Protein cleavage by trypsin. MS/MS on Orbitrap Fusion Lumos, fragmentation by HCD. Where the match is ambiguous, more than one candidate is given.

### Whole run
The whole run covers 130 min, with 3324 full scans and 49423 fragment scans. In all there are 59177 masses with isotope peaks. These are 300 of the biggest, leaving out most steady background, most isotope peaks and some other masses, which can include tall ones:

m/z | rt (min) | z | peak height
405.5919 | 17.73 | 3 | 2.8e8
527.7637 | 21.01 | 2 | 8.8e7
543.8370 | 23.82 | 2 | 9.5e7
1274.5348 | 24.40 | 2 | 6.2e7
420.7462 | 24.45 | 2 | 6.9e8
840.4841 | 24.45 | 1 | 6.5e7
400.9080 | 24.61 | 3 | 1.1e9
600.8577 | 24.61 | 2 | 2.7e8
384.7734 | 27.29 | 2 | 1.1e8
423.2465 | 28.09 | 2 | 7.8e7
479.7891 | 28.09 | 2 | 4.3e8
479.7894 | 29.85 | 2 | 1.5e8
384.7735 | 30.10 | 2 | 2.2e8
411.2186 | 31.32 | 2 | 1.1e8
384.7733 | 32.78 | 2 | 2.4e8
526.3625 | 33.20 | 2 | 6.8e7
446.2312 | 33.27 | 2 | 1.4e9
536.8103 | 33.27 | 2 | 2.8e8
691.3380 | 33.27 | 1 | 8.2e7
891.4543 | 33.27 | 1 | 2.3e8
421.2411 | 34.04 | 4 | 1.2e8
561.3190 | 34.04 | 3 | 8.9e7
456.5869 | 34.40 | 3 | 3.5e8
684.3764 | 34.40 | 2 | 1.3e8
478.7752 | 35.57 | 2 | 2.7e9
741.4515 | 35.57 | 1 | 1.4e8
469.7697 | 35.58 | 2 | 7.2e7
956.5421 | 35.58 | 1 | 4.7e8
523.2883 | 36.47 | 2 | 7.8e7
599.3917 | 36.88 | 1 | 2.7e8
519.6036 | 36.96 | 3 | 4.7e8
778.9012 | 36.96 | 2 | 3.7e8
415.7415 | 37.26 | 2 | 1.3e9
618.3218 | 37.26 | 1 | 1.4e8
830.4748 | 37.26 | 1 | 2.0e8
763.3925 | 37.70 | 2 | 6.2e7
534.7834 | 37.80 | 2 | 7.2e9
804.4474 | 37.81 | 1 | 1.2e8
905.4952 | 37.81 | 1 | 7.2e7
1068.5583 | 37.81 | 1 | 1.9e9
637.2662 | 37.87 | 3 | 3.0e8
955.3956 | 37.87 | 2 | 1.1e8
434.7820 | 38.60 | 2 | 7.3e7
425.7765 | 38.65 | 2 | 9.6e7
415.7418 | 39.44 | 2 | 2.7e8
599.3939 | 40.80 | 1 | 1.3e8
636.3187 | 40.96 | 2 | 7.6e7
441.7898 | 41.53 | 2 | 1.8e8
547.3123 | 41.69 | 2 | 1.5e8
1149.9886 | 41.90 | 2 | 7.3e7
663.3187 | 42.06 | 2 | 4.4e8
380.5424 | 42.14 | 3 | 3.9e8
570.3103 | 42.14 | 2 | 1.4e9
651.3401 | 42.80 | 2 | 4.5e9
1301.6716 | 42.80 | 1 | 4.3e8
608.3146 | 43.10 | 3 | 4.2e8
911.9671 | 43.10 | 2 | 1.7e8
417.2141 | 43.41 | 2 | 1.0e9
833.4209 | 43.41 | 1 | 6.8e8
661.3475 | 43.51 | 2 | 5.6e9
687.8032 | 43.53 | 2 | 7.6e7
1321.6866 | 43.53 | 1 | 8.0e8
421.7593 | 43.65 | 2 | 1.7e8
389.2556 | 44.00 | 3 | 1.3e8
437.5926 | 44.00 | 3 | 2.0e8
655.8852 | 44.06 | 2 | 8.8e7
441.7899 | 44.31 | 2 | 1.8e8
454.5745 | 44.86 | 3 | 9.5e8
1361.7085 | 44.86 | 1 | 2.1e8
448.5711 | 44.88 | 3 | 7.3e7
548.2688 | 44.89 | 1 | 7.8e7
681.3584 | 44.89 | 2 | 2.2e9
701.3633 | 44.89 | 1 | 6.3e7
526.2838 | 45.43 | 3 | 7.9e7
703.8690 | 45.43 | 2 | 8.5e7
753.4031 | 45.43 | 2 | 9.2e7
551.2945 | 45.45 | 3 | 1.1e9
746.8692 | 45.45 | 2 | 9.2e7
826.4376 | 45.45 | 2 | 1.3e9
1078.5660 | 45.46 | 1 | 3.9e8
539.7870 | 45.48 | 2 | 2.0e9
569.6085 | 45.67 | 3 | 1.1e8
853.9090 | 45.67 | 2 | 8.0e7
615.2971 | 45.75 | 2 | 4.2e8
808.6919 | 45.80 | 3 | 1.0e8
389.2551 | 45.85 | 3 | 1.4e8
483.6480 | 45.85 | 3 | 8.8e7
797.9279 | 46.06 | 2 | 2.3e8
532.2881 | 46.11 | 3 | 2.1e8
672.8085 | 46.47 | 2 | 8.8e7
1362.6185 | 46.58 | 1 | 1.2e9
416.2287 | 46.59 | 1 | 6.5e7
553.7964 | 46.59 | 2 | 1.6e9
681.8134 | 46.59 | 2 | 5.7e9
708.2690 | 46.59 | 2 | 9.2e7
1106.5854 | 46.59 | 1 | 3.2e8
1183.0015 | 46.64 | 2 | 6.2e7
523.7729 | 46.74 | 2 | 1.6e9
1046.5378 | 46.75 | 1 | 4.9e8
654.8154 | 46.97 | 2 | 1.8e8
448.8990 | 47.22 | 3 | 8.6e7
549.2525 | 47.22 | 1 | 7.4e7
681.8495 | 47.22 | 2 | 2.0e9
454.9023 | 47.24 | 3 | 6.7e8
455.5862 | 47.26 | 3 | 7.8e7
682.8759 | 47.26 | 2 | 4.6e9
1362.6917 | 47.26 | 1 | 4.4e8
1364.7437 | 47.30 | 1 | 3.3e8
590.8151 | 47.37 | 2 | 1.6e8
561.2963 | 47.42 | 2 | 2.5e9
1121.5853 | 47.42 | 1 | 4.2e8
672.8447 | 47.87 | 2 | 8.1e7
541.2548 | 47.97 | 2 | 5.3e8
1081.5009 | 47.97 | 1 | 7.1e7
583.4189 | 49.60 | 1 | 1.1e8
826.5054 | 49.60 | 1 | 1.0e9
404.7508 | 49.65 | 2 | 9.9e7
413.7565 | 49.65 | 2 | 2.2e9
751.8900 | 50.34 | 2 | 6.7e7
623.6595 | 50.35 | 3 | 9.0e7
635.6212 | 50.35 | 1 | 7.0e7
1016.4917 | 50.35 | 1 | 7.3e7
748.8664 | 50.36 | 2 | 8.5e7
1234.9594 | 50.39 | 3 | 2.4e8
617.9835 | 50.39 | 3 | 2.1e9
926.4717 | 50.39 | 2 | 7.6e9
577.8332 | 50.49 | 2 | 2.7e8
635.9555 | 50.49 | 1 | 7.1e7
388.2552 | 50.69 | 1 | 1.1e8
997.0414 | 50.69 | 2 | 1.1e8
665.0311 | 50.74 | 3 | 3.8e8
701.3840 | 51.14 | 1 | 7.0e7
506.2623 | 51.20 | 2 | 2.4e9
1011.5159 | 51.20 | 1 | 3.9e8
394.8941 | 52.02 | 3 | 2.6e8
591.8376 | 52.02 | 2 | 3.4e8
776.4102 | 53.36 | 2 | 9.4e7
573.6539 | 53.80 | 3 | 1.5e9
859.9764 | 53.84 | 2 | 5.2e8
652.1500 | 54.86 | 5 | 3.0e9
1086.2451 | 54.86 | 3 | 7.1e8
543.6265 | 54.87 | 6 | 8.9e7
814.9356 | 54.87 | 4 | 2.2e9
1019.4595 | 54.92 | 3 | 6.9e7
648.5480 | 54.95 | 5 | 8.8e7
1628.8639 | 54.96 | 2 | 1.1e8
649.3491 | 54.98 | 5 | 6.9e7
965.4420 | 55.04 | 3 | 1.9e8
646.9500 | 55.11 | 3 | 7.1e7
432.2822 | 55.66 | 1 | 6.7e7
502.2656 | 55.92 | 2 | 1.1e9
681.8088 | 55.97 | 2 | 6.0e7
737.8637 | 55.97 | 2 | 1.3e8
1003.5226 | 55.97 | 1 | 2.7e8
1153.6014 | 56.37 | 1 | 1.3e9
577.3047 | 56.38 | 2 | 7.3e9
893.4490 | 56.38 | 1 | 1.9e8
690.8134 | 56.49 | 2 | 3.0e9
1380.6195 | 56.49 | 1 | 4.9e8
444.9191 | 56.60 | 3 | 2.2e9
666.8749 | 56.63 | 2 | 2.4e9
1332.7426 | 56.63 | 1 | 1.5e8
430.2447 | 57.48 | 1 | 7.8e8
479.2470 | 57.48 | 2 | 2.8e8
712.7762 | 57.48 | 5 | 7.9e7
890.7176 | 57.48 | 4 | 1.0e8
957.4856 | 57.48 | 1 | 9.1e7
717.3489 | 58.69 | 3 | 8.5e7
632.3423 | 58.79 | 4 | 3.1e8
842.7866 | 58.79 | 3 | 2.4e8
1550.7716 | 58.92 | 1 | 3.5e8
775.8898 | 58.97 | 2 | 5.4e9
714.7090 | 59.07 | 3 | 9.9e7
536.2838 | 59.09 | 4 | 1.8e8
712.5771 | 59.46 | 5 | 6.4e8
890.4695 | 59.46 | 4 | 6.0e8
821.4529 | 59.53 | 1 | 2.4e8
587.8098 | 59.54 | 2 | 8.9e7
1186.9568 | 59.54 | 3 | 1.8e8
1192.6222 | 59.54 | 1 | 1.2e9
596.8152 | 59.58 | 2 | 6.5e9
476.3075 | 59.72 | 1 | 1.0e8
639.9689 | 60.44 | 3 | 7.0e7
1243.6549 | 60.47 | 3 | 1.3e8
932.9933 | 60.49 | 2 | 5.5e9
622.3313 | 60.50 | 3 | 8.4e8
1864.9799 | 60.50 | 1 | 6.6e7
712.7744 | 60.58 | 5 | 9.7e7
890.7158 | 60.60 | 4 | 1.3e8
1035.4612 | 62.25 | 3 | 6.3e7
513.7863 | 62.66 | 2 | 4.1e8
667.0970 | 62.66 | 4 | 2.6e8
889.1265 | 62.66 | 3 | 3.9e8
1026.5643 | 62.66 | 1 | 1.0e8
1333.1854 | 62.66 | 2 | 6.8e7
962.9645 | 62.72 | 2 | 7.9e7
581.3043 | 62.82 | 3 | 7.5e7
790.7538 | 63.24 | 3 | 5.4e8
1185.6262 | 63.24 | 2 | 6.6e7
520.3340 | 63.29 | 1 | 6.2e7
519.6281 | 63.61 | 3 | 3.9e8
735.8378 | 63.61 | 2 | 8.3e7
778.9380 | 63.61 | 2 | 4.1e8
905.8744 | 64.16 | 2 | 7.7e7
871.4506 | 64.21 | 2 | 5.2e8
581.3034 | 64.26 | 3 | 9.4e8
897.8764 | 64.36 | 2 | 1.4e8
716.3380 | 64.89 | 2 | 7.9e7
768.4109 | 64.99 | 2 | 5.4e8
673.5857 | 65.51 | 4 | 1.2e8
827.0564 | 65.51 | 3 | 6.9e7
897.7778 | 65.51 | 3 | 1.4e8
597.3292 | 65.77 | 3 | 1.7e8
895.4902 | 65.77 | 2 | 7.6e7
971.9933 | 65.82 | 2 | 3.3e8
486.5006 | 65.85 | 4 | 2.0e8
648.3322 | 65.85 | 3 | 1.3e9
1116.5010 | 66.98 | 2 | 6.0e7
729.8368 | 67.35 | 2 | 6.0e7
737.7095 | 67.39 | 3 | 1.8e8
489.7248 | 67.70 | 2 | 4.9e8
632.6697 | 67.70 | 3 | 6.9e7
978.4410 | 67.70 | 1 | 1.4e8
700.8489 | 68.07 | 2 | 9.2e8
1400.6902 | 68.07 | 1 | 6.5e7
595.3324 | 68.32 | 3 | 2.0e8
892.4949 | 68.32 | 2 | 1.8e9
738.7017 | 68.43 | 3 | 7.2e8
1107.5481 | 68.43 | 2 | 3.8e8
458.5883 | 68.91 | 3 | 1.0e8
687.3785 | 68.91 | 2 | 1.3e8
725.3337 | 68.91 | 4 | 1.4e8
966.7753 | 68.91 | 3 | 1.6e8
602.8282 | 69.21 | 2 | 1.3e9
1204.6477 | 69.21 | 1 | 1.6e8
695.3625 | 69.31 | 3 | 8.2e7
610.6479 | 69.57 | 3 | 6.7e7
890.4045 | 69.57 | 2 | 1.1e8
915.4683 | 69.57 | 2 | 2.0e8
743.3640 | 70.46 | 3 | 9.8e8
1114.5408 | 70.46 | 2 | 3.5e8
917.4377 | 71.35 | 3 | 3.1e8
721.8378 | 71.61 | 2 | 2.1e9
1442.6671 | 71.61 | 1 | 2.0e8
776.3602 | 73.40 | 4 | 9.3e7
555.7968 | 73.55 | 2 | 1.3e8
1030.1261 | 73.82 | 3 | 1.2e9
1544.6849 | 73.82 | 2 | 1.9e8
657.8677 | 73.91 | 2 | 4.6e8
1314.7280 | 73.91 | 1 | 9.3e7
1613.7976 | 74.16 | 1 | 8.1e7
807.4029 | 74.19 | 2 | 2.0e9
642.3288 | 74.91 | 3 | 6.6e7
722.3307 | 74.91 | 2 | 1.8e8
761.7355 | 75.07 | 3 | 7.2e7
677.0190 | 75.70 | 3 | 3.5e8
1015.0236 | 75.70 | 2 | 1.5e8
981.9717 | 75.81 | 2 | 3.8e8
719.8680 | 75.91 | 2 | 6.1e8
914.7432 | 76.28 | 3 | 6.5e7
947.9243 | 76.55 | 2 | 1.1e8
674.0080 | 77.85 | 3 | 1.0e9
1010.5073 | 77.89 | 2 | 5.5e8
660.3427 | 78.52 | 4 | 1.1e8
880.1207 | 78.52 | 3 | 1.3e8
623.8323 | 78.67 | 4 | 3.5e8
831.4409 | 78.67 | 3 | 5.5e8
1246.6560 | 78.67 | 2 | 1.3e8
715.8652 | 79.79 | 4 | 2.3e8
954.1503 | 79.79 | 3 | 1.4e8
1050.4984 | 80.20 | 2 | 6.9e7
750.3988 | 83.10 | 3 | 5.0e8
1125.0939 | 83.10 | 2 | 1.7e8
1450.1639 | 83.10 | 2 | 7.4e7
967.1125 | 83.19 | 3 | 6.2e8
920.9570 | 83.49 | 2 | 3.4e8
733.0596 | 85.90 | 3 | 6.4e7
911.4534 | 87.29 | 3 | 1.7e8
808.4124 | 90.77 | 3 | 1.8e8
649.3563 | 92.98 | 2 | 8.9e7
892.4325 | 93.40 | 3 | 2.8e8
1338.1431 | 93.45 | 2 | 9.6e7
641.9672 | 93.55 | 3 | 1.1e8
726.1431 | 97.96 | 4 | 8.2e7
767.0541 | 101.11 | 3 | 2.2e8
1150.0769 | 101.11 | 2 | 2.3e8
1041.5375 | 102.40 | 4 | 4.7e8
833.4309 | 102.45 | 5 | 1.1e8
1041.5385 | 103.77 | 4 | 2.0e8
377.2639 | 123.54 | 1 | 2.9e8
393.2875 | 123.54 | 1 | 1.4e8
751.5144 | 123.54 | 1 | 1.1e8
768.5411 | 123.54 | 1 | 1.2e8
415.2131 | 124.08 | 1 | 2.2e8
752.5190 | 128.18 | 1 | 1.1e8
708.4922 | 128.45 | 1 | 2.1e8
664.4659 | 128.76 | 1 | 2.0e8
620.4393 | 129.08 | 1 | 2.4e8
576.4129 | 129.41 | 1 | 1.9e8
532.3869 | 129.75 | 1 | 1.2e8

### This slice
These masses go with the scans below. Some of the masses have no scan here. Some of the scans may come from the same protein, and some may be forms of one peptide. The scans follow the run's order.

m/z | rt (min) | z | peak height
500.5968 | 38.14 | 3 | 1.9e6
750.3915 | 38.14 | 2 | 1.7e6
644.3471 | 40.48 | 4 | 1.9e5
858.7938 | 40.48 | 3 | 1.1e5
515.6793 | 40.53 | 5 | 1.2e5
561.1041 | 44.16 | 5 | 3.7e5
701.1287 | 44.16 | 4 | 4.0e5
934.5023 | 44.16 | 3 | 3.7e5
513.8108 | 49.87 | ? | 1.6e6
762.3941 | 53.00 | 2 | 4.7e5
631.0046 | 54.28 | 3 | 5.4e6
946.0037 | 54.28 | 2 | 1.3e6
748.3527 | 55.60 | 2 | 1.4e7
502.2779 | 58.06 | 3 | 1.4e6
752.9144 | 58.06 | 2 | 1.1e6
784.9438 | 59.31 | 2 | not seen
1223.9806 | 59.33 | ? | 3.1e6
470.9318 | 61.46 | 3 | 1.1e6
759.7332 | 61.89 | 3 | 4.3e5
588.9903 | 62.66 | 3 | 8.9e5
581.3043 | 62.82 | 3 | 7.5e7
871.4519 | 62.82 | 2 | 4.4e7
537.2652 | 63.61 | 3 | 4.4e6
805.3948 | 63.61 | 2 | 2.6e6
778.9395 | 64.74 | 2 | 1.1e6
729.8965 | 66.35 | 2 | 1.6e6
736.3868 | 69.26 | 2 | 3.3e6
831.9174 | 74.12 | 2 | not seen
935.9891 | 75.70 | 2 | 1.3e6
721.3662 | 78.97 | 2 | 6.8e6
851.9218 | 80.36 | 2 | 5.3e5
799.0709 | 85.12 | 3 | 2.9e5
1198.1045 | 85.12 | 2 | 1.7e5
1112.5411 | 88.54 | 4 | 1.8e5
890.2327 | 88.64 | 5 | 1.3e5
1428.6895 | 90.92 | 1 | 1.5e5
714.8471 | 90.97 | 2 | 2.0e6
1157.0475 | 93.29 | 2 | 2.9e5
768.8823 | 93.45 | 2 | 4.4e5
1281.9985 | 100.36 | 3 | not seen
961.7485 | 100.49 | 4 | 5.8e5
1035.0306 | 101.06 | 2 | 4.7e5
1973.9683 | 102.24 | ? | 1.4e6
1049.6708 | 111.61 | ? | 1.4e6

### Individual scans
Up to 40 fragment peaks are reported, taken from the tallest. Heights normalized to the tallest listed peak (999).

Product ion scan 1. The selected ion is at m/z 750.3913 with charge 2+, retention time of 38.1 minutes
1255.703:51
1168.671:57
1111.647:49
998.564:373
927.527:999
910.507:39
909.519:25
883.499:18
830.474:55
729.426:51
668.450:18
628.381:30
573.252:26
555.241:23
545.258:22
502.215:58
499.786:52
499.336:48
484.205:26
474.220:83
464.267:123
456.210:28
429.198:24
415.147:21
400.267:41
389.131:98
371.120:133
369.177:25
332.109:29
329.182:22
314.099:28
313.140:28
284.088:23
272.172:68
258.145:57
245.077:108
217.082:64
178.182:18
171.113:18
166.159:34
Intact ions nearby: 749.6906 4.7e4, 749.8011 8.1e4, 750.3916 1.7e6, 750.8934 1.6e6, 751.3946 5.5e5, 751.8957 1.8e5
Best match: DESGLAPTTEVKPR (confident, 99%)
Fragment ions: 927.53 (y8); 998.56 (y9); 371.12 (b4-H2O); 464.27 (y8 2+); 245.08 (b2); 389.13 (b4); 474.22 (a5); 272.17 (y2); 217.08 (a2); 502.22 (b5); 1168.67 (y11); 258.15 (int(SGL)); 830.47 (y7); 499.79 (y9 2+); 1255.70 (y12); 729.43 (y6); 1111.65 (y10); 499.34 (y4); 400.27 (y3); 910.51 (y8-NH3); 628.38 (y5); 332.11 (b3); 314.10 (b3-H2O); 484.21 (b5-H2O); 573.25 (b6); 909.52 (y8-H2O); 429.20 (int(PTTE)); 555.24 (b6-H2O); 329.18 (int(SGLA)); 545.26 (a6); 171.11 (int(GL))

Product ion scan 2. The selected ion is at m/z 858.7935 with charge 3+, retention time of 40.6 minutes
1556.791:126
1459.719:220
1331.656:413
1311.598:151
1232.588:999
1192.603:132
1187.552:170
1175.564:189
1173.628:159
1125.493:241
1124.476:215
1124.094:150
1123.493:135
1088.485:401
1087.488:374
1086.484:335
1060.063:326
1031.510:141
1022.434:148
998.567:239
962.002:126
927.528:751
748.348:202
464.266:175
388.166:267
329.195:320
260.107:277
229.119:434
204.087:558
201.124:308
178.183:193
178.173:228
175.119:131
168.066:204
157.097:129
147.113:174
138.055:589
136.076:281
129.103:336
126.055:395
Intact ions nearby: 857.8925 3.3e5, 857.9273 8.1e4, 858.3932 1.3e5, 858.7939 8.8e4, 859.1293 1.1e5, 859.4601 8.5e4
Compared with scan 1, the neutral mass is about 1074.59 Da heavier. Recurring here: that scan's y8, y8 2+ and y9.
Best match: VEVGAPVTHKGDESGLAPTTEVKPR (fairly confident, 90%)
Fragment ions: 927.53 (y8); 229.12 (b2); 1060.06 (y20 2+); 201.12 (a2); 998.57 (y9); 464.27 (y8 2+); 1173.63 (y23 2+); 1124.09 (y22 2+); 175.12 (y1); 962.00 (y18 2+); 1556.79 (y15)

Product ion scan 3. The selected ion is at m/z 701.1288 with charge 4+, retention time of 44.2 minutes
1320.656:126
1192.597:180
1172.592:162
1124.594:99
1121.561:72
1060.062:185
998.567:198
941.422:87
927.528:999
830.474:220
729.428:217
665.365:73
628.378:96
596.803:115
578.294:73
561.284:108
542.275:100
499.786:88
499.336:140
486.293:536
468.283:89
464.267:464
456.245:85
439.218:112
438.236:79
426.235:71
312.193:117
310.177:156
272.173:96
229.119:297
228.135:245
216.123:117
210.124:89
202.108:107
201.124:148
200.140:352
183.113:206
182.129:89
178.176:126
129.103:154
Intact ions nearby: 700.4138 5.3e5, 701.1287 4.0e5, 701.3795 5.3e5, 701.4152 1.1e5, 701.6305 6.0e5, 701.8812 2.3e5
Against scan 2, this peptide measures about 227.13 Da heavier. Shared peaks include that scan's y8, y8 2+, y9 and y20 2+. Shifted by that mass: that scan's b2 to 456.25 (b4 here).
Best match: QVVEVGAPVTHKGDESGLAPTTEVKPR (fairly confident, 90%)
Fragment ions: 927.53 (y8); 464.27 (y8 2+); 200.14 (a2); 229.12 (int(VE)); 228.14 (b2); 830.47 (y7); 729.43 (y6); 183.11 (int(VT-H2O)); 998.57 (y9); 1060.06 (y20 2+); 310.18 (b3-NH3); 201.12 (int(VT)); 499.34 (y4); 439.22 (b4-NH3); 628.38 (y5); 272.17 (y2); 210.12 (b2-H2O); 499.79 (y9 2+); 456.25 (b4); 438.24 (b4-H2O); 665.37 (b7-H2O)

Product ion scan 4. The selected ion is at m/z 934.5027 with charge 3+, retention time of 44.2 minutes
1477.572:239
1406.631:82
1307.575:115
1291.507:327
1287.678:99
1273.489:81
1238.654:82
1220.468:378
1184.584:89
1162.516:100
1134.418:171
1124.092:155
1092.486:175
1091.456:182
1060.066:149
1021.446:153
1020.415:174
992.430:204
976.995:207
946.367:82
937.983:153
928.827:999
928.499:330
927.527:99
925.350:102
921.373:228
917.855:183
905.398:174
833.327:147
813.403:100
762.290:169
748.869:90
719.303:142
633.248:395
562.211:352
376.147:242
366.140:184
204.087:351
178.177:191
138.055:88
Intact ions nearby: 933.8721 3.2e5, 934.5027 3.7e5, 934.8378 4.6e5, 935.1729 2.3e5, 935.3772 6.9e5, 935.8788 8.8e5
Against scan 2, the neutral mass is about 227.13 Da heavier. Recurring here: scan 2's y8, y20 2+ and y22 2+.
Best match: QVVEVGAPVTHKGDESGLAPTTEVKPR (tentative, 60%)
Fragment ions: 928.83 (precursor-NH3 3+); 928.50 (precursor-H2O 3+); 1124.09 (y22 2+); 937.98 (b19 2+); 1060.07 (y20 2+); 927.53 (y8); 1287.68 (y25 2+)

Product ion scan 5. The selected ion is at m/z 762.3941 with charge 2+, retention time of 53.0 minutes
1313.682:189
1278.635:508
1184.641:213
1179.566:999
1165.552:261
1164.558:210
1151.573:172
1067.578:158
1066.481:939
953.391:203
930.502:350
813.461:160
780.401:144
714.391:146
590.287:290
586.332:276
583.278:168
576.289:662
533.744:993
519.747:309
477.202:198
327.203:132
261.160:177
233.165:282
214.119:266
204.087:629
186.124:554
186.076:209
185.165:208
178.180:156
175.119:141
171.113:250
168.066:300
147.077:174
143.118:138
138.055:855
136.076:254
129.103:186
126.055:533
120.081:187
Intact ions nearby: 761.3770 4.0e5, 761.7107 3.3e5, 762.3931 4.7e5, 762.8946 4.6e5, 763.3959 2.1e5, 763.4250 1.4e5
Best match: LPETGTHDSAGLVVAG (leaning, 70%)
Fragment ions: 1179.57 (b12); 533.74 (b11 2+); 1066.48 (b11); 1278.64 (b13); 590.29 (b12 2+); 147.08 (y2); 1151.57 (a12); 327.20 (y4-H2O)

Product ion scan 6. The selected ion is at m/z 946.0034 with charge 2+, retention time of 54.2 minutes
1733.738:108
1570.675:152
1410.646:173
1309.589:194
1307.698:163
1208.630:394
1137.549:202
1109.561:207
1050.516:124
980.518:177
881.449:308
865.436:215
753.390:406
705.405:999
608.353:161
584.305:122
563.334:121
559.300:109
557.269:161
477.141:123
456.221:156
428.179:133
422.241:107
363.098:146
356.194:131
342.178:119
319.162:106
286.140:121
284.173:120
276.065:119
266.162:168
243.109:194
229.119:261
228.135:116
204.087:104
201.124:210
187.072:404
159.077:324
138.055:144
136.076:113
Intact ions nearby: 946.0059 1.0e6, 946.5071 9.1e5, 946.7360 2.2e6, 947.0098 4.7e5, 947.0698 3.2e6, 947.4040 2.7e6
Best match: EVINQVVEVGAPVTHKGD (confident, 99%)
Fragment ions: 753.39 (y7); 1208.63 (y12); 881.45 (y9); 229.12 (b2); 201.12 (a2); 1109.56 (y11); 980.52 (y10); 1307.70 (y13); 557.27 (y5); 456.22 (y4); 356.19 (int(INQ)); 584.31 (b5); 563.33 (int(PVTHK)); 286.14 (int(EVG)); 342.18 (int(NQV)); 228.14 (int(VGA)); 319.16 (y3)

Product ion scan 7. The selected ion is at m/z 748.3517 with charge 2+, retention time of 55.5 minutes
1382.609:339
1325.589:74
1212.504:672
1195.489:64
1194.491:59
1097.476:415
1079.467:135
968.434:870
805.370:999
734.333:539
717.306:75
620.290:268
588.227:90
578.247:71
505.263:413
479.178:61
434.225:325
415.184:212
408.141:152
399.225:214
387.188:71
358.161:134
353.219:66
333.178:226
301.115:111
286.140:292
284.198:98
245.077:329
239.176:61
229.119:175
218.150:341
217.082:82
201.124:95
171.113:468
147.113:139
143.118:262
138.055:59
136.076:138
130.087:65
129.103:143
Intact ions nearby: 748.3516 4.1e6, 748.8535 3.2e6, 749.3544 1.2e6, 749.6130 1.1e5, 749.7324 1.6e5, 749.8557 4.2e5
Best match: IGLDEYANDATDAK (confident, 99%)
Fragment ions: 805.37 (y8); 968.43 (y9); 1212.50 (y11); 734.33 (y7); 171.11 (b2); 1097.48 (y10); 505.26 (y5); 218.15 (y2); 1382.61 (y13); 245.08 (int(DE)); 434.23 (y4); 286.14 (int(GLD)); 620.29 (y6); 143.12 (a2); 333.18 (y3); 399.23 (b4); 415.18 (int(GLDE)); 229.12 (int(LD)); 408.14 (int(DEY)); 129.10 (y1-H2O); 147.11 (y1); 136.08 (immonium Y); 1079.47 (y10-H2O); 358.16 (int(LDE)); 301.12 (int(AND)); 284.20 (b3); 201.12 (y2-NH3); 217.08 (int(TD)); 717.31 (y7-NH3); 1325.59 (y12); 130.09 (y1-NH3); 1195.49 (y11-H2O iso1); 479.18 (int(DEYA)); 1194.49 (y11-H2O)

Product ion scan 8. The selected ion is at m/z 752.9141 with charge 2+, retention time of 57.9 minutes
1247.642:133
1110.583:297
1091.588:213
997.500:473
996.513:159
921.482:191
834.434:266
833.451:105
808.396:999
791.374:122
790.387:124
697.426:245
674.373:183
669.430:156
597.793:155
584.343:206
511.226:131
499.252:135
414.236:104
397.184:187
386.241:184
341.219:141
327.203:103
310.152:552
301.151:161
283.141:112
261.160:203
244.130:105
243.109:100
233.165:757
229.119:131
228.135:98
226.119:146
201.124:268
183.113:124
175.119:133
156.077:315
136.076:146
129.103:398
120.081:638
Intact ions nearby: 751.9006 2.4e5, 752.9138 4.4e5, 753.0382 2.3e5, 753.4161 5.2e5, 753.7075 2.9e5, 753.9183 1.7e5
Best match: DKGIGLIPTVNSPGH (confident, 99%)
Fragment ions: 808.40 (y8); 310.15 (y3); 156.08 (y1); 201.12 (int(TV)); 697.43 (b7); 1091.59 (y11); 584.34 (b6); 921.48 (y9); 397.18 (y4); 386.24 (a4); 301.15 (b3); 669.43 (a7); 226.12 (b2-H2O); 341.22 (int(GIGL)); 499.25 (int(PTVNS)); 511.23 (y5); 183.11 (int(TV-H2O)); 790.39 (y8-H2O); 791.37 (y8-NH3); 283.14 (b3-H2O); 244.13 (b2); 414.24 (b4); 228.14 (int(GIG))

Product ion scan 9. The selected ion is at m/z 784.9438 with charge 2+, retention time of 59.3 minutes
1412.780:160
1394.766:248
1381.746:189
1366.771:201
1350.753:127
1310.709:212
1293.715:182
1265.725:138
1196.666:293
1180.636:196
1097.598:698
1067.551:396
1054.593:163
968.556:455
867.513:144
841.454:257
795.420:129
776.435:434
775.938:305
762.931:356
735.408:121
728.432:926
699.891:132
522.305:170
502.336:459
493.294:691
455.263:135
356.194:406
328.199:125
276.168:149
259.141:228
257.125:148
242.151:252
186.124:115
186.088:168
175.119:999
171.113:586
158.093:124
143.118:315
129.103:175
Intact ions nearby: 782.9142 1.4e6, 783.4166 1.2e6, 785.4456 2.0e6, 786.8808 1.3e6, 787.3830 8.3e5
Best match: VAANVETRPELITR (confident, 99%)
Fragment ions: 175.12 (y1); 728.43 (y6); 1097.60 (y9-NH3); 493.29 (y8 2+); 171.11 (b2); 502.34 (y4); 968.56 (y8-NH3); 776.44 (precursor-NH3 2+); 356.19 (b4); 1067.55 (b10); 143.12 (a2); 775.94 (precursor-H2O 2+); 1196.67 (y10-NH3); 841.45 (b8); 242.15 (b3); 1394.77 (b13); 259.14 (y2-NH3); 1310.71 (y11-NH3); 1366.77 (a13); 1180.64 (b11); 1381.75 (y12-NH3); 1293.72 (b12); 186.09 (int(AN)); 276.17 (y2); 257.13 (int(AAN)); 867.51 (y7-NH3); 1265.73 (a12); 455.26 (b5); 699.89 (y12 2+); 328.20 (a4); 158.09 (y1-NH3); 735.41 (y13 2+)

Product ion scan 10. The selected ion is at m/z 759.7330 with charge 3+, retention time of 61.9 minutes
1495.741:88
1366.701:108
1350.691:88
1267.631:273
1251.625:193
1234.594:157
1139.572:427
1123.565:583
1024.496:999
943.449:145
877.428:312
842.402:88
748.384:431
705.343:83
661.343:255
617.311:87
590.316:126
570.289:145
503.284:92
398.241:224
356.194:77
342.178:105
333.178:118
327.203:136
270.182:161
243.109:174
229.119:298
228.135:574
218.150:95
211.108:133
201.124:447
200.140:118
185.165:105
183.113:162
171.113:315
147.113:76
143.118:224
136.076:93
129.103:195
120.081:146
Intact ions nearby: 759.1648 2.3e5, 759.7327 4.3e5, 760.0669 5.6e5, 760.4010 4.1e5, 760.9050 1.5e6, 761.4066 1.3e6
Against scan 6, this peptide measures about 386.18 Da heavier. The peaks in common include that scan's b2. Shifted by that mass: that scan's y3 to 705.34 (y7 here), y4 to 842.40 (y8 here), y5 to 943.45 (y9 here), y7 to 1139.57 (y11 here), y9 to 1267.63 (y13 here).
Best match: EVINQVVEVGAPVTHKGDESGL (fairly confident, 90%)
Fragment ions: 228.14 (int(IN)); 201.12 (a2); 1139.57 (y11); 171.11 (y2-H2O); 229.12 (b2); 1267.63 (y13); 243.11 (int(NQ)); 570.29 (y11 2+); 943.45 (y9); 327.20 (int(VIN)); 211.11 (b2-H2O); 200.14 (int(IN-CO)); 1366.70 (y14); 342.18 (int(NQV)); 1495.74 (y15); 842.40 (y8); 705.34 (y7); 356.19 (int(INQ))

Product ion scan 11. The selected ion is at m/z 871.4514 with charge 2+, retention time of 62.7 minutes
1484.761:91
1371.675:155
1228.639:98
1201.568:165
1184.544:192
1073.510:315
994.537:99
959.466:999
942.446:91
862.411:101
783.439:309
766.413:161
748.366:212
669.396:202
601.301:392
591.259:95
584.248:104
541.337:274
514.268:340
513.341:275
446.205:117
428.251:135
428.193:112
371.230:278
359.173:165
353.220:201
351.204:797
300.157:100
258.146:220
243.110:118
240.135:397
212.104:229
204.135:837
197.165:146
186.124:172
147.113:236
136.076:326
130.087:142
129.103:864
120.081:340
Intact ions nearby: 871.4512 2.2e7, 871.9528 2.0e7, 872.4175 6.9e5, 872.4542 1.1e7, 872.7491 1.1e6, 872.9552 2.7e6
Best match: KELGIQNPNFSYFGK (confident, 99%)
Fragment ions: 959.47 (y8); 129.10 (y1-H2O); 204.14 (y2); 351.20 (y3); 240.14 (b2-H2O); 601.30 (y5); 120.08 (immonium F); 514.27 (y4); 136.08 (immonium Y); 1073.51 (y9); 783.44 (b7); 371.23 (b3); 513.34 (a5); 541.34 (b5); 147.11 (y1); 212.10 (int(NP)); 258.15 (b2); 748.37 (y6); 669.40 (b6); 353.22 (b3-H2O); 1184.54 (y10-NH3); 186.12 (y2-H2O); 359.17 (int(PNF)); 1201.57 (y10); 766.41 (b7-NH3); 1371.68 (y12); 130.09 (y1-NH3); 428.25 (b4); 243.11 (int(QN)); 446.21 (int(PNFS)); 862.41 (y7); 300.16 (int(ELG)); 994.54 (b9); 1228.64 (b11); 1484.76 (y13); 942.45 (y8-NH3)

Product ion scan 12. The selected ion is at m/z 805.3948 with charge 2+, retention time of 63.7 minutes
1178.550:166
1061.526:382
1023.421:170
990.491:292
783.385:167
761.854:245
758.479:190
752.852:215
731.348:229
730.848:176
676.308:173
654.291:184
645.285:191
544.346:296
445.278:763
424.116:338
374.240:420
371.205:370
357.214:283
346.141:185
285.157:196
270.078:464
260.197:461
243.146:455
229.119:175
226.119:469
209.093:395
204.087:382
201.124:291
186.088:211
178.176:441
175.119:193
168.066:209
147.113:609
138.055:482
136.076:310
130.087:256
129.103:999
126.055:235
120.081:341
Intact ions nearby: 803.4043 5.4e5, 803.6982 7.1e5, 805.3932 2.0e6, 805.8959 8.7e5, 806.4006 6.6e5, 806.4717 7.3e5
Best match: NKQAELDTLVANLK with an iron(III) ion in place of three protons (+52.911 Da) (unlocalised) (fairly confident, 90%)
Fragment ions: 129.10 (y1-H2O); 445.28 (y4); 147.11 (y1); 226.12 (b2-NH3); 260.20 (y2); 243.15 (b2); 374.24 (y3); 371.21 (b3); 544.35 (y5); 357.21 (y3-NH3); 130.09 (y1-NH3); 285.16 (int(VAN)); 758.48 (y7)

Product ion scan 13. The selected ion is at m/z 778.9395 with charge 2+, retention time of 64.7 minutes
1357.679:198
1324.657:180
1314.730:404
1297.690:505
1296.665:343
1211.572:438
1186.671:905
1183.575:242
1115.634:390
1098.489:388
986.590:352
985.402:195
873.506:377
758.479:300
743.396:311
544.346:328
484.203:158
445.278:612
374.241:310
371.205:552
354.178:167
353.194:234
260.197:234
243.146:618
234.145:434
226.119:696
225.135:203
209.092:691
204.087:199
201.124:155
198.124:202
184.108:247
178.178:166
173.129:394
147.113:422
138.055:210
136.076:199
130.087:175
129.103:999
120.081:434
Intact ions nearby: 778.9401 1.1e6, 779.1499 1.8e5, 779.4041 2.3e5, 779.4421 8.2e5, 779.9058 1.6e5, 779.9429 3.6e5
Relative to scan 12, the neutral mass is about 52.91 Da lighter. Shared peaks include scan 12's b2, b3, y1, y2, y3, y4, y5 and y7.
Best match: NKQAELDTLVANLK (confident, 99%)
Fragment ions: 129.10 (y1-H2O); 1186.67 (y11); 226.12 (b2-NH3); 243.15 (b2); 445.28 (y4); 371.21 (b3); 147.11 (y1); 1314.73 (y12); 1115.63 (y10); 873.51 (y8); 986.59 (y9); 544.35 (y5); 374.24 (y3); 758.48 (y7); 260.20 (y2); 353.19 (b3-H2O); 225.14 (b2-H2O); 130.09 (y1-NH3); 354.18 (b3-NH3)

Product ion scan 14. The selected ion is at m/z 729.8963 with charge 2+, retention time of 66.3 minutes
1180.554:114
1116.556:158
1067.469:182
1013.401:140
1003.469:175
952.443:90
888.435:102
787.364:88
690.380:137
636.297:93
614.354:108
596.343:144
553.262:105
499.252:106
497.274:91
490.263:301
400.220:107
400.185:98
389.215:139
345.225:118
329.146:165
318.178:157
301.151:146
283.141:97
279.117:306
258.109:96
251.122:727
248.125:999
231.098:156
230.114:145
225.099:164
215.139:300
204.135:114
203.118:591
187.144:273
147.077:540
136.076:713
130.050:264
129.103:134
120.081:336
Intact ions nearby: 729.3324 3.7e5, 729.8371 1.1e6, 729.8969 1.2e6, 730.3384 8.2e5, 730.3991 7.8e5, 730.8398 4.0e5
Best match: TLVNSVVAQEAVTQ (fairly confident, 90%)
Fragment ions: 248.13 (y2); 147.08 (y1); 215.14 (b2); 187.14 (a2); 130.05 (y1-NH3); 329.15 (int(AQE)); 231.10 (y2-NH3); 301.15 (int(VNS)); 230.11 (y2-H2O); 596.34 (b6-H2O); 614.35 (b6); 400.22 (y4-H2O); 400.19 (int(AQEA)); 283.14 (int(VNS-H2O)); 497.27 (b5-H2O)

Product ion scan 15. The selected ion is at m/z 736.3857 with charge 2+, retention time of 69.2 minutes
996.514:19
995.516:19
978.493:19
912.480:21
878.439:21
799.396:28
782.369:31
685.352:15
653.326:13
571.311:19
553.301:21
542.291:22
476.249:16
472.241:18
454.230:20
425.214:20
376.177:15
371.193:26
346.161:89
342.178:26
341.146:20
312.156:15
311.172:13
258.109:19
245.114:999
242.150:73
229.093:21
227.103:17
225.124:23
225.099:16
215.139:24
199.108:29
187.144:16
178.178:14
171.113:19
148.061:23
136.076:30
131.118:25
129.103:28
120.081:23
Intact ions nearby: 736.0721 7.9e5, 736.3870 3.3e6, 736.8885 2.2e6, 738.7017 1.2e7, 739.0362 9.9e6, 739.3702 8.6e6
Best match: LQETVNNLTLTPE (confident, 99%)
Fragment ions: 245.11 (y2); 346.16 (y3); 242.15 (b2); 782.37 (b7-NH3); 199.11 (int(TP)); 799.40 (b7); 371.19 (b3); 342.18 (int(NNL)); 215.14 (int(LT)); 225.12 (b2-NH3); 148.06 (y1); 229.09 (int(NN)); 912.48 (b8); 553.30 (b5-H2O); 454.23 (b4-H2O); 996.51 (b9-H2O iso1); 995.52 (b9-H2O); 258.11 (int(QE)); 571.31 (b5); 171.11 (int(TP-CO)); 472.24 (b4); 227.10 (y2-H2O); 187.14 (int(LT-CO)); 685.35 (b6)

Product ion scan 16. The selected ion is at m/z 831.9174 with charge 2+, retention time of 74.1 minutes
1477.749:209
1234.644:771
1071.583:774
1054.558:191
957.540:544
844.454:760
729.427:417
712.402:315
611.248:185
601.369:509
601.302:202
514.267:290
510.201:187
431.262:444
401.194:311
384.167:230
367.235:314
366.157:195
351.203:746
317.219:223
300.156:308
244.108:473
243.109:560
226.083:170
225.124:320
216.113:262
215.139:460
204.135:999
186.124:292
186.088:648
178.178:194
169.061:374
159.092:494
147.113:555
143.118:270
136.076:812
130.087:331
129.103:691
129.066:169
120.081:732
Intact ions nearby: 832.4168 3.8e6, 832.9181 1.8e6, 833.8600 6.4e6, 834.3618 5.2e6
Best match: GQGWYNLDQGLNGIK (confident, 99%)
Fragment ions: 136.08 (immonium Y); 1071.58 (y10); 1234.64 (y11); 844.45 (y8); 129.10 (y1-H2O); 186.09 (b2); 243.11 (b3); 147.11 (y1); 957.54 (y9); 601.37 (y6); 159.09 (immonium W); 244.11 (int(GW)); 431.26 (y4); 729.43 (y7); 169.06 (b2-NH3); 130.09 (y1-NH3); 712.40 (y7-NH3); 216.11 (int(GW-CO)); 317.22 (y3); 1477.75 (y13); 1054.56 (y10-NH3); 226.08 (b3-NH3)

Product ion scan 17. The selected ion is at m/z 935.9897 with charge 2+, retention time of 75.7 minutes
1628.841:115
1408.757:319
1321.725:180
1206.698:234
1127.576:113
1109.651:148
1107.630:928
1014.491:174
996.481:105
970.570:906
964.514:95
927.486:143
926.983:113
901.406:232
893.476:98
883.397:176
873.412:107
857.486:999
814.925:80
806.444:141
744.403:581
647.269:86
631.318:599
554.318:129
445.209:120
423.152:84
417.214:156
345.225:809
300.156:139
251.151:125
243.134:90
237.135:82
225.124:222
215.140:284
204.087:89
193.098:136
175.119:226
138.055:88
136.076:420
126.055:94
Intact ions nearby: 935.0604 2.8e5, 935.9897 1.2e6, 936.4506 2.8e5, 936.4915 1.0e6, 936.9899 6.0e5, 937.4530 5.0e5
Best match: ELGYSDVHLLLGNDGLR (confident, 99%)
Fragment ions: 857.49 (y8); 1107.63 (y10); 970.57 (y9); 345.23 (y3); 631.32 (y6); 744.40 (y7); 136.08 (immonium Y); 1408.76 (y13); 215.14 (a2); 1206.70 (y11); 901.41 (b8); 175.12 (y1); 225.12 (b2-H2O); 1321.73 (y12); 883.40 (b8-H2O); 1014.49 (b9); 927.49 (precursor-H2O 2+ iso1); 300.16 (b3); 554.32 (y10 2+); 251.15 (int(HL)); 445.21 (b4-H2O); 1628.84 (y15); 1127.58 (b10); 926.98 (precursor-H2O 2+); 873.41 (a8); 996.48 (b9-H2O); 243.13 (b2); 647.27 (b6-H2O); 423.15 (int(GYSD)); 237.14 (int(VH)); 814.93 (y15 2+)

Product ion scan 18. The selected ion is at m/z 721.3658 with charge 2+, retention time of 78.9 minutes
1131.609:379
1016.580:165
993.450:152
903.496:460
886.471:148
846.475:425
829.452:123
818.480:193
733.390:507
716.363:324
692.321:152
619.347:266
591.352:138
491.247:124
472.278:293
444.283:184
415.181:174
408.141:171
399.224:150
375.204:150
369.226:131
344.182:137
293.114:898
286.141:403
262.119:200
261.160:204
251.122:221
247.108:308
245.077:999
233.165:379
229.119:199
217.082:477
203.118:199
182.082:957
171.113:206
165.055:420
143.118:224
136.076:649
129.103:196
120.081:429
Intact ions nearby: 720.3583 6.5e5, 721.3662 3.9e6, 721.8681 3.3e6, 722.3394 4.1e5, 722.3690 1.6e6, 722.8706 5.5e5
Best match: KTEIFNIGLDEY (confident, 99%)
Fragment ions: 245.08 (int(DE)); 182.08 (y1); 293.11 (y2-H2O); 136.08 (immonium Y); 733.39 (b6); 217.08 (int(DE-CO)); 903.50 (b8); 120.08 (immonium F); 846.48 (b7); 286.14 (int(GLD)); 1131.61 (b10); 233.17 (int(IF-CO)); 716.36 (b6-NH3); 472.28 (b4); 619.35 (b5); 143.12 (int(IG-CO)); 171.11 (int(IG)); 261.16 (int(IF)); 262.12 (int(FN)); 229.12 (int(LD)); 818.48 (a7); 444.28 (a4); 415.18 (int(GLDE)); 408.14 (y3-H2O); 1016.58 (b9); 375.20 (int(IFN)); 399.22 (int(IGLD)); 886.47 (b8-NH3); 591.35 (a5); 344.18 (int(TEI)); 829.45 (b7-NH3)

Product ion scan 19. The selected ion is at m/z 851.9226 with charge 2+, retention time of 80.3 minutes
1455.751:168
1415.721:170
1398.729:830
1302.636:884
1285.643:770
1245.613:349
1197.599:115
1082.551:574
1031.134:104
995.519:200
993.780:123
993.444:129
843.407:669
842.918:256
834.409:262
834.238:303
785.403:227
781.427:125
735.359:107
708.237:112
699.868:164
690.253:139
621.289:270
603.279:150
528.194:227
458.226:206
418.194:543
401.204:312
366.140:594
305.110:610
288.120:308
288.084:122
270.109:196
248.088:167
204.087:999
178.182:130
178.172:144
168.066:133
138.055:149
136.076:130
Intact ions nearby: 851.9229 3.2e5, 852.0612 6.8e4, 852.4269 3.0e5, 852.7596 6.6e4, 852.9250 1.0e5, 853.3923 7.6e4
Best match: ASELGYSDVHLLLGND (confident, 99%)
Fragment ions: 1302.64 (y12); 1398.73 (b13); 1285.64 (b12); 843.41 (precursor-NH3 2+); 305.11 (y3); 1082.55 (y10); 418.19 (y4); 1245.61 (y11); 401.20 (b4); 288.12 (b3); 621.29 (b6); 842.92 (precursor-H2O 2+); 785.40 (b15 2+); 458.23 (b5); 995.52 (y9); 270.11 (b3-H2O); 1415.72 (y13); 1455.75 (b14); 248.09 (y2); 699.87 (b13 2+); 603.28 (b6-H2O); 136.08 (immonium Y); 781.43 (y7); 288.08 (y3-NH3)

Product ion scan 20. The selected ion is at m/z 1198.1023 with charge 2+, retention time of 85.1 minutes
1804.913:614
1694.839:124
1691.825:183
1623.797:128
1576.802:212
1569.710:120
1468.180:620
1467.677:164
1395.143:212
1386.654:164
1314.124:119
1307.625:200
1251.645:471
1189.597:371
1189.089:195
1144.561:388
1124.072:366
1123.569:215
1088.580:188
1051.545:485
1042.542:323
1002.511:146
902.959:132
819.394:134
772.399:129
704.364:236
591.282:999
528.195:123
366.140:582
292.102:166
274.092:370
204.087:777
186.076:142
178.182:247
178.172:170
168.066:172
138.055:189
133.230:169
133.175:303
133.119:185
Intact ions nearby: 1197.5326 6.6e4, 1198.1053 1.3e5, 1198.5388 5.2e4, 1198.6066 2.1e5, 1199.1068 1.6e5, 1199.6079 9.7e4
Best match: TPFNQLASTKYPEVDLPTVGSM (fairly confident, 90%)
Fragment ions: 591.28 (y6); 1804.91 (b16); 1051.55 (b19 2+); 1251.65 (b11); 1144.56 (y11); 1189.60 (precursor-NH3 2+); 1124.07 (b21 2+ iso1); 1042.54 (b19-H2O 2+); 704.36 (y7); 1123.57 (b21 2+); 1576.80 (b14); 1307.63 (y12); 1189.09 (precursor-H2O 2+); 1088.58 (b10); 1691.83 (b15); 819.39 (y8); 902.96 (b16 2+); 772.40 (b7); 1623.80 (y15); 1694.84 (y16)

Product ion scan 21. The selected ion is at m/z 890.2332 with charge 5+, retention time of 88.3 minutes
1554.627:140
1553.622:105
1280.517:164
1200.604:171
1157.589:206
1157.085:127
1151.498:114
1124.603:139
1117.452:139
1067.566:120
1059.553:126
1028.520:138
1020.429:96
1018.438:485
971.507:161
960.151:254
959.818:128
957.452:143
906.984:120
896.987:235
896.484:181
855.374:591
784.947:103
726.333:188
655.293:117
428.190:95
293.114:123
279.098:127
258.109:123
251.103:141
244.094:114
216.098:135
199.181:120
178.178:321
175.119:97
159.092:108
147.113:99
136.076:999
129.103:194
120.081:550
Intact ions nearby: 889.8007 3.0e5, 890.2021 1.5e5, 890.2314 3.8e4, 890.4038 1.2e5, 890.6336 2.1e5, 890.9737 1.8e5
Best match: HFANANAEYFAADYESAEQALNEVPKDLNRYTAESVTAVK (tentative, 60%)
Fragment ions: 136.08 (immonium Y); 855.37 (b8); 120.08 (immonium F); 1018.44 (b9); 896.99 (y16 2+ iso1); 129.10 (y1-H2O); 726.33 (b7); 896.48 (y16 2+); 251.10 (int(DY-CO)); 216.10 (int(NE-CO)); 279.10 (int(DY)); 293.11 (int(EY)); 258.11 (int(EQ)); 1067.57 (y19 2+); 655.29 (b6); 244.09 (int(NE)); 147.11 (y1); 428.19 (b8 2+)

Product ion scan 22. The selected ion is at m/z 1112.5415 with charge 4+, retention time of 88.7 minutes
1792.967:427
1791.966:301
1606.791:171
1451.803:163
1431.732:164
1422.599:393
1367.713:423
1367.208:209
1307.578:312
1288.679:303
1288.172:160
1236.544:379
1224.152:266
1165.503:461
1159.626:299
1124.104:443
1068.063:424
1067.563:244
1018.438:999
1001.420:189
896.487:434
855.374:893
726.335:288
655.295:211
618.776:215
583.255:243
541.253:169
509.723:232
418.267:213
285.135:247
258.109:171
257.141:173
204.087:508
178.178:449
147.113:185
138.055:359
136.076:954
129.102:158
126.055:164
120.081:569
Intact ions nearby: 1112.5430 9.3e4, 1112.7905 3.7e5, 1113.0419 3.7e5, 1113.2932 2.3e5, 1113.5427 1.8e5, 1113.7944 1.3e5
Best match: HFANANAEYFAADYESAEQALNEVPKDLNRYTAESVTAVK (confident, 99%)
Fragment ions: 1018.44 (b9); 136.08 (immonium Y); 855.37 (b8); 120.08 (immonium F); 1165.50 (b10); 1124.10 (y20 2+); 896.49 (y16 2+); 1792.97 (y16 iso1); 1068.06 (y19 2+ iso1); 1367.71 (y25 2+ iso1); 1422.60 (b13); 1236.54 (b11); 1307.58 (b12); 1288.68 (y23 2+ iso1); 1791.97 (y16); 1159.63 (y21 2+); 726.34 (b7); 285.14 (b2); 1067.56 (y19 2+); 583.26 (b10 2+); 509.72 (b9 2+); 618.78 (b11 2+); 418.27 (y4); 655.30 (b6); 1367.21 (y25 2+); 1001.42 (b18 2+); 147.11 (y1); 257.14 (a2); 258.11 (int(EQ)); 541.25 (b5); 1431.73 (y26 2+); 1288.17 (y23 2+); 129.10 (y1-H2O)

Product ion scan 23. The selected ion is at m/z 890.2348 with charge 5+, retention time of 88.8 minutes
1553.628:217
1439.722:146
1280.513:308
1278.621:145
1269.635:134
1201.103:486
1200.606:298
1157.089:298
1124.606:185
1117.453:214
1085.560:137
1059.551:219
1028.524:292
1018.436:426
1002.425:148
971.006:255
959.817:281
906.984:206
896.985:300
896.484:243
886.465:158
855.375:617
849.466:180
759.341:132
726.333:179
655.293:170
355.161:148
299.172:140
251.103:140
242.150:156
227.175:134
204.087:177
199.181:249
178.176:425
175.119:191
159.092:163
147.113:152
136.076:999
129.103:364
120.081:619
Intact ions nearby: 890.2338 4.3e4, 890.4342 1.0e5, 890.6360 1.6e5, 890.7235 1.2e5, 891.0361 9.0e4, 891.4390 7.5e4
The same neutral mass as scan 22, in a different charge state and at about the same time. Shared peaks include that scan's b6, b7, b8, b9, y1 and y16 2+.
Best match: HFANANAEYFAADYESAEQALNEVPKDLNRYTAESVTAVK (tentative, 60%)
Fragment ions: 136.08 (immonium Y); 120.08 (immonium F); 855.38 (b8); 1018.44 (b9); 129.10 (y1-H2O); 896.99 (y16 2+ iso1); 896.48 (y16 2+); 726.33 (b7); 655.29 (b6); 147.11 (y1); 355.16 (b7-NH3 2+); 299.17 (int(ALN))

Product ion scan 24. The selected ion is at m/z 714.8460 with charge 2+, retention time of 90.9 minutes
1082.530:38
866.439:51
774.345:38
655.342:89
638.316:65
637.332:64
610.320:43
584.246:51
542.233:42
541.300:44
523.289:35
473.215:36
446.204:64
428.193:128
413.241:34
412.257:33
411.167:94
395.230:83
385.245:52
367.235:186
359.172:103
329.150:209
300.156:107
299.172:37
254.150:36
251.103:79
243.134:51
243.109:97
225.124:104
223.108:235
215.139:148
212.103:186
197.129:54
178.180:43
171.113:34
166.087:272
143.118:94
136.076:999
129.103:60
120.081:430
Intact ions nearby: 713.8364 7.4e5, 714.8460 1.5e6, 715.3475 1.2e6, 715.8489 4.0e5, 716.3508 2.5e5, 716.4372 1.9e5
Best match: ELGIQNPNFSYF (confident, 99%)
Fragment ions: 136.08 (immonium Y); 120.08 (immonium F); 166.09 (y1); 223.11 (int(SY-CO)); 329.15 (y2); 212.10 (int(NP)); 215.14 (a2); 300.16 (b3); 225.12 (b2-H2O); 359.17 (int(PNF)); 243.11 (int(QN)); 143.12 (int(LG-CO)); 655.34 (b6); 395.23 (b4-H2O); 251.10 (int(SY)); 638.32 (b6-NH3); 637.33 (b6-H2O); 446.20 (int(PNFS)); 385.25 (a4); 866.44 (b8); 243.13 (b2); 541.30 (b5); 774.35 (y6); 1082.53 (b10-H2O); 299.17 (int(GIQ)); 473.22 (int(NPNF)); 523.29 (b5-H2O); 413.24 (b4); 171.11 (int(LG)); 412.26 (int(LGIQ))

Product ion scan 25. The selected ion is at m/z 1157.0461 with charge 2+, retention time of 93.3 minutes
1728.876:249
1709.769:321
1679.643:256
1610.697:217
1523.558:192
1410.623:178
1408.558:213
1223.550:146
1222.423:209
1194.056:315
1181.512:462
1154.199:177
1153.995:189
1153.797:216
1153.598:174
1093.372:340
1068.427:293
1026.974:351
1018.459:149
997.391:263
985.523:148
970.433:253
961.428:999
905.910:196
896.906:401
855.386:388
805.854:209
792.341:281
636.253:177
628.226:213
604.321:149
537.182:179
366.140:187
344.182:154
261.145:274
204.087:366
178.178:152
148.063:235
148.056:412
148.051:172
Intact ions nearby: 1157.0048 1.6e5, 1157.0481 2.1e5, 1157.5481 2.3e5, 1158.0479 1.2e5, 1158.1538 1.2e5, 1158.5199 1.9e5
Best match: AYYDDPNGTALTQAEVTELIE (fairly confident, 90%)
Fragment ions: 1181.51 (b11); 1709.77 (b16); 1068.43 (b10); 261.15 (y2); 997.39 (b9); 148.06 (y1); 1610.70 (b15); 628.23 (b5); 1410.62 (b13); 344.18 (int(TEL)); 604.32 (y5)

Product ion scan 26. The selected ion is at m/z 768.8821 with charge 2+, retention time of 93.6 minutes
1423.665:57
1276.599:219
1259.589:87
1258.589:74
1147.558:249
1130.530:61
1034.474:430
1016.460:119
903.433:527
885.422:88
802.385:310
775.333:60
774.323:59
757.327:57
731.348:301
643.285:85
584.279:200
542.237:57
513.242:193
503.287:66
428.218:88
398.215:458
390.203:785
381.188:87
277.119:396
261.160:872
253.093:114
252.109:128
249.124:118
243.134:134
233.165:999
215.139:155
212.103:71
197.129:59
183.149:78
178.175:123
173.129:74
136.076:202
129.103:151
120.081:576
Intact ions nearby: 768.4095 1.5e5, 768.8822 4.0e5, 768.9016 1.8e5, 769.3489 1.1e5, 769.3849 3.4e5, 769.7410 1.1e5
Best match: IFELMTAFADHNK (confident, 99%)
Fragment ions: 233.17 (a2); 261.16 (b2); 390.20 (b3); 120.08 (immonium F); 903.43 (y8); 398.22 (y3); 1034.47 (y9); 277.12 (int(FE)); 802.39 (y7); 731.35 (y6); 1147.56 (y10); 1276.60 (b11); 584.28 (y5); 513.24 (y4); 215.14 (int(EL-CO)); 129.10 (y1-H2O); 243.13 (int(EL)); 252.11 (int(HN)); 1016.46 (y9-H2O); 249.12 (int(FE-CO)); 253.09 (int(DH)); 885.42 (y8-H2O); 1259.59 (b11-H2O iso1); 381.19 (y3-NH3); 1258.59 (b11-H2O); 503.29 (b4); 1130.53 (y10-NH3); 1423.67 (y12)

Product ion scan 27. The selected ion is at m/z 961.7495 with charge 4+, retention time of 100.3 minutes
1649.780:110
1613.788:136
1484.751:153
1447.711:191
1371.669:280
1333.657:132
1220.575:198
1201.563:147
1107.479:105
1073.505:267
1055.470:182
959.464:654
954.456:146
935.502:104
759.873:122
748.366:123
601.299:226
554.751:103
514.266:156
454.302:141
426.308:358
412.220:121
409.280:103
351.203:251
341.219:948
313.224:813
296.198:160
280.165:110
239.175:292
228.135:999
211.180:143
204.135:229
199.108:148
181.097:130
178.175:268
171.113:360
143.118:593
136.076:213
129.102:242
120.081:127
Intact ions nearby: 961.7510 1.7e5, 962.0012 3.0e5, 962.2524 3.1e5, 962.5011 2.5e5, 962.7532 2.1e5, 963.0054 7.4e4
Compared with scan 11, this peptide measures about 2102.08 Da heavier. The peaks in common include scan 11's y4, y5, y6, y8, y9, y10, y12 and y13.
Best match: GIGLIPTVNSPGHMDAILNAMKELGIQNPNFSYFGK (fairly confident, 90%)
Fragment ions: 228.14 (b3); 341.22 (b4); 313.22 (a4); 959.46 (y8); 143.12 (a2); 171.11 (b2); 426.31 (a5); 1371.67 (y12); 1073.51 (y9); 351.20 (y3); 129.10 (y1-H2O); 204.14 (y2); 601.30 (y5); 136.08 (immonium Y); 514.27 (y4); 1484.75 (y13); 199.11 (int(PT)); 1201.56 (y10); 454.30 (b5); 1613.79 (y14); 181.10 (int(PT-H2O)); 120.08 (immonium F); 748.37 (y6); 412.22 (int(PTVN))

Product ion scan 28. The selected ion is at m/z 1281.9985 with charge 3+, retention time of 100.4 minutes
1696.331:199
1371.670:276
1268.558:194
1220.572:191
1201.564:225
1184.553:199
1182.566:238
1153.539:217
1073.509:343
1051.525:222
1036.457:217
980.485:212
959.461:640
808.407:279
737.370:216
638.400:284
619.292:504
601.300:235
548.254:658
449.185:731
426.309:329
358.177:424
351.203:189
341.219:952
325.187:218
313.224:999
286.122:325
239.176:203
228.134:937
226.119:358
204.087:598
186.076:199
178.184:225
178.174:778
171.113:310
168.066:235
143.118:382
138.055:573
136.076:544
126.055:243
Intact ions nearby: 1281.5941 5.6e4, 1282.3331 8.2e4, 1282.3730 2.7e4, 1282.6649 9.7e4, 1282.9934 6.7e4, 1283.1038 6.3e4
The same neutral mass as scan 27, in a different charge state and at about the same time. Recurring here: scan 27's b3, b4, y3, y5, y8, y9, y10 and y12.
Best match: GIGLIPTVNSPGHMDAILNAMKELGIQNPNFSYFGK (fairly confident, 90%)
Fragment ions: 313.22 (a4); 341.22 (b4); 228.13 (b3); 959.46 (y8); 136.08 (immonium Y); 143.12 (a2); 1073.51 (y9); 171.11 (b2); 1371.67 (y12); 601.30 (y5); 1201.56 (y10); 351.20 (y3)

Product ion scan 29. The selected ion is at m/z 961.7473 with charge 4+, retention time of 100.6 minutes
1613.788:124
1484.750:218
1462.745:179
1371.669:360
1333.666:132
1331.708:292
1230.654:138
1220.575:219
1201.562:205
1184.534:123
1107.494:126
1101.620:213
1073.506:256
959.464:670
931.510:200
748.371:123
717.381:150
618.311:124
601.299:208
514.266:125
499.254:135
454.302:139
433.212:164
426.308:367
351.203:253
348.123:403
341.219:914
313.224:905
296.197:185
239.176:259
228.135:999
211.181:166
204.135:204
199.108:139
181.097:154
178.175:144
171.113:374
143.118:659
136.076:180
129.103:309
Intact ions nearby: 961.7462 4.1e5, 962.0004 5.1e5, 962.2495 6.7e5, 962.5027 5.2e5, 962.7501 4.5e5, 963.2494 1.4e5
The same precursor as scan 27 and at about the same time. Recurring here: scan 27's y5, y6, y8, y9, y10, y12, y13 and y14.
Best match: GIGLIPTVNSPGHMDAILNAMKELGIQNPNFSYFGK (fairly confident, 90%)
Fragment ions: 228.14 (b3); 341.22 (b4); 313.22 (a4); 959.46 (y8); 143.12 (a2); 171.11 (b2); 426.31 (a5); 1371.67 (y12); 129.10 (y1-H2O); 1073.51 (y9); 351.20 (y3); 1484.75 (y13); 601.30 (y5); 1201.56 (y10); 204.14 (y2); 136.08 (immonium Y); 181.10 (int(PT-H2O)); 199.11 (int(PT)); 454.30 (b5); 499.25 (int(PTVNS)); 514.27 (y4); 1613.79 (y14); 1184.53 (y10-NH3); 748.37 (y6)
Likely also present: MTDIMTEGITIVEDINK, 2+, precursor 961.97. Ions: 348.12 (b3); 618.31 (y5); 717.38 (y6); 931.51 (y8); 1101.62 (y10); 1230.65 (y11); 1331.71 (y12); 1462.75 (y13)

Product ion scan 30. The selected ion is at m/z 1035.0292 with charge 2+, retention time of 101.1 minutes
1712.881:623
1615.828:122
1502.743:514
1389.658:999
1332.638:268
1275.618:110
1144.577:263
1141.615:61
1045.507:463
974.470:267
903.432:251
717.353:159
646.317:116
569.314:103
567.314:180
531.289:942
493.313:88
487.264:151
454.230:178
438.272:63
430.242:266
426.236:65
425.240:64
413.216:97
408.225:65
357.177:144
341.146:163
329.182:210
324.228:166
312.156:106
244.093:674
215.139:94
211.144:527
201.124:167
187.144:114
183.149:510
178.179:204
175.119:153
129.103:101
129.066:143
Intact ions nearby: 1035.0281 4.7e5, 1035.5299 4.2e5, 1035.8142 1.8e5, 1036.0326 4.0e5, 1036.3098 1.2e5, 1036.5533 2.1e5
Best match: GADIPIIGGMVAAWADTPSAR (confident, 99%)
Fragment ions: 1389.66 (y14); 531.29 (y5); 244.09 (b3); 1712.88 (y17); 211.14 (int(IP)); 1502.74 (y15); 183.15 (int(IP-CO)); 1045.51 (y10); 1332.64 (y13); 974.47 (y9); 430.24 (y4); 1144.58 (y11); 903.43 (y8); 329.18 (a4); 567.31 (b6); 454.23 (b5); 324.23 (int(IPI)); 717.35 (y7); 175.12 (y1); 357.18 (b4); 129.07 (b2); 1615.83 (y16); 646.32 (y6); 1275.62 (y12); 569.31 (int(PIIGGM)); 413.22 (y4-NH3); 426.24 (a5); 438.27 (int(PIIGG))

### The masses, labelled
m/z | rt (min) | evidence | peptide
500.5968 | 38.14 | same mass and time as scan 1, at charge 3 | DESGLAPTTEVKPR
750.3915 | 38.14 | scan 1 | DESGLAPTTEVKPR
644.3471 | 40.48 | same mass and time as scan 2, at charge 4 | VEVGAPVTHKGDESGLAPTTEVKPR
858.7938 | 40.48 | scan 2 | VEVGAPVTHKGDESGLAPTTEVKPR
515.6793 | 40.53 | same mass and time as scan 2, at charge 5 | VEVGAPVTHKGDESGLAPTTEVKPR
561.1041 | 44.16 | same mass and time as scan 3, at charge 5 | QVVEVGAPVTHKGDESGLAPTTEVKPR
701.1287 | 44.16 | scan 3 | QVVEVGAPVTHKGDESGLAPTTEVKPR
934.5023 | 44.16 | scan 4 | QVVEVGAPVTHKGDESGLAPTTEVKPR (uncertain)
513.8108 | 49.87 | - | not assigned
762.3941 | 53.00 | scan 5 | LPETGTHDSAGLVVAG (uncertain)
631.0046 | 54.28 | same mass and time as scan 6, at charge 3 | EVINQVVEVGAPVTHKGD
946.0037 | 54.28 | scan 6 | EVINQVVEVGAPVTHKGD
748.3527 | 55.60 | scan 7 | IGLDEYANDATDAK
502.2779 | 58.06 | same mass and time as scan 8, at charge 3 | DKGIGLIPTVNSPGH
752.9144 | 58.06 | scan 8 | DKGIGLIPTVNSPGH
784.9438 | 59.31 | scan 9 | VAANVETRPELITR
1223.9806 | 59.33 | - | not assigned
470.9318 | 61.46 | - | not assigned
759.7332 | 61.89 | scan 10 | EVINQVVEVGAPVTHKGDESGL
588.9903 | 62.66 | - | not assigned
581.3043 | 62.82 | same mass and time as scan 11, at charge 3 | KELGIQNPNFSYFGK
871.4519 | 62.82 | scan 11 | KELGIQNPNFSYFGK
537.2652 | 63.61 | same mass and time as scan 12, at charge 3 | NKQAELDTLVANLK and an iron(III) ion in place of three protons (+52.911 Da), position not fixed by the fragments
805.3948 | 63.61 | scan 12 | NKQAELDTLVANLK, carrying an iron(III) ion in place of three protons (+52.911 Da) at an undetermined site
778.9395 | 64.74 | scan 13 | NKQAELDTLVANLK
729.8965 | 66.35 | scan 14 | TLVNSVVAQEAVTQ
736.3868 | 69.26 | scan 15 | LQETVNNLTLTPE
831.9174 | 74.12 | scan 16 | GQGWYNLDQGLNGIK
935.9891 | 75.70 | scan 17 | ELGYSDVHLLLGNDGLR
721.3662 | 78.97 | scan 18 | KTEIFNIGLDEY
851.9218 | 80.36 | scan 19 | ASELGYSDVHLLLGND
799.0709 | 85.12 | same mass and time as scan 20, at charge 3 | TPFNQLASTKYPEVDLPTVGSM
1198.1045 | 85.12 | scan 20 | TPFNQLASTKYPEVDLPTVGSM
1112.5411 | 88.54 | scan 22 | HFANANAEYFAADYESAEQALNEVPKDLNRYTAESVTAVK
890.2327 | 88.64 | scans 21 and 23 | HFANANAEYFAADYESAEQALNEVPKDLNRYTAESVTAVK (uncertain)
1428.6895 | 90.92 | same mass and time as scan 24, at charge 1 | ELGIQNPNFSYF
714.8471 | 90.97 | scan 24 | ELGIQNPNFSYF
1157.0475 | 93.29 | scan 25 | AYYDDPNGTALTQAEVTELIE
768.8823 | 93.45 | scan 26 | IFELMTAFADHNK
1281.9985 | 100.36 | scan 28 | GIGLIPTVNSPGHMDAILNAMKELGIQNPNFSYFGK
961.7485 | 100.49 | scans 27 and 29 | GIGLIPTVNSPGHMDAILNAMKELGIQNPNFSYFGK
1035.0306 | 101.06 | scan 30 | GADIPIIGGMVAAWADTPSAR
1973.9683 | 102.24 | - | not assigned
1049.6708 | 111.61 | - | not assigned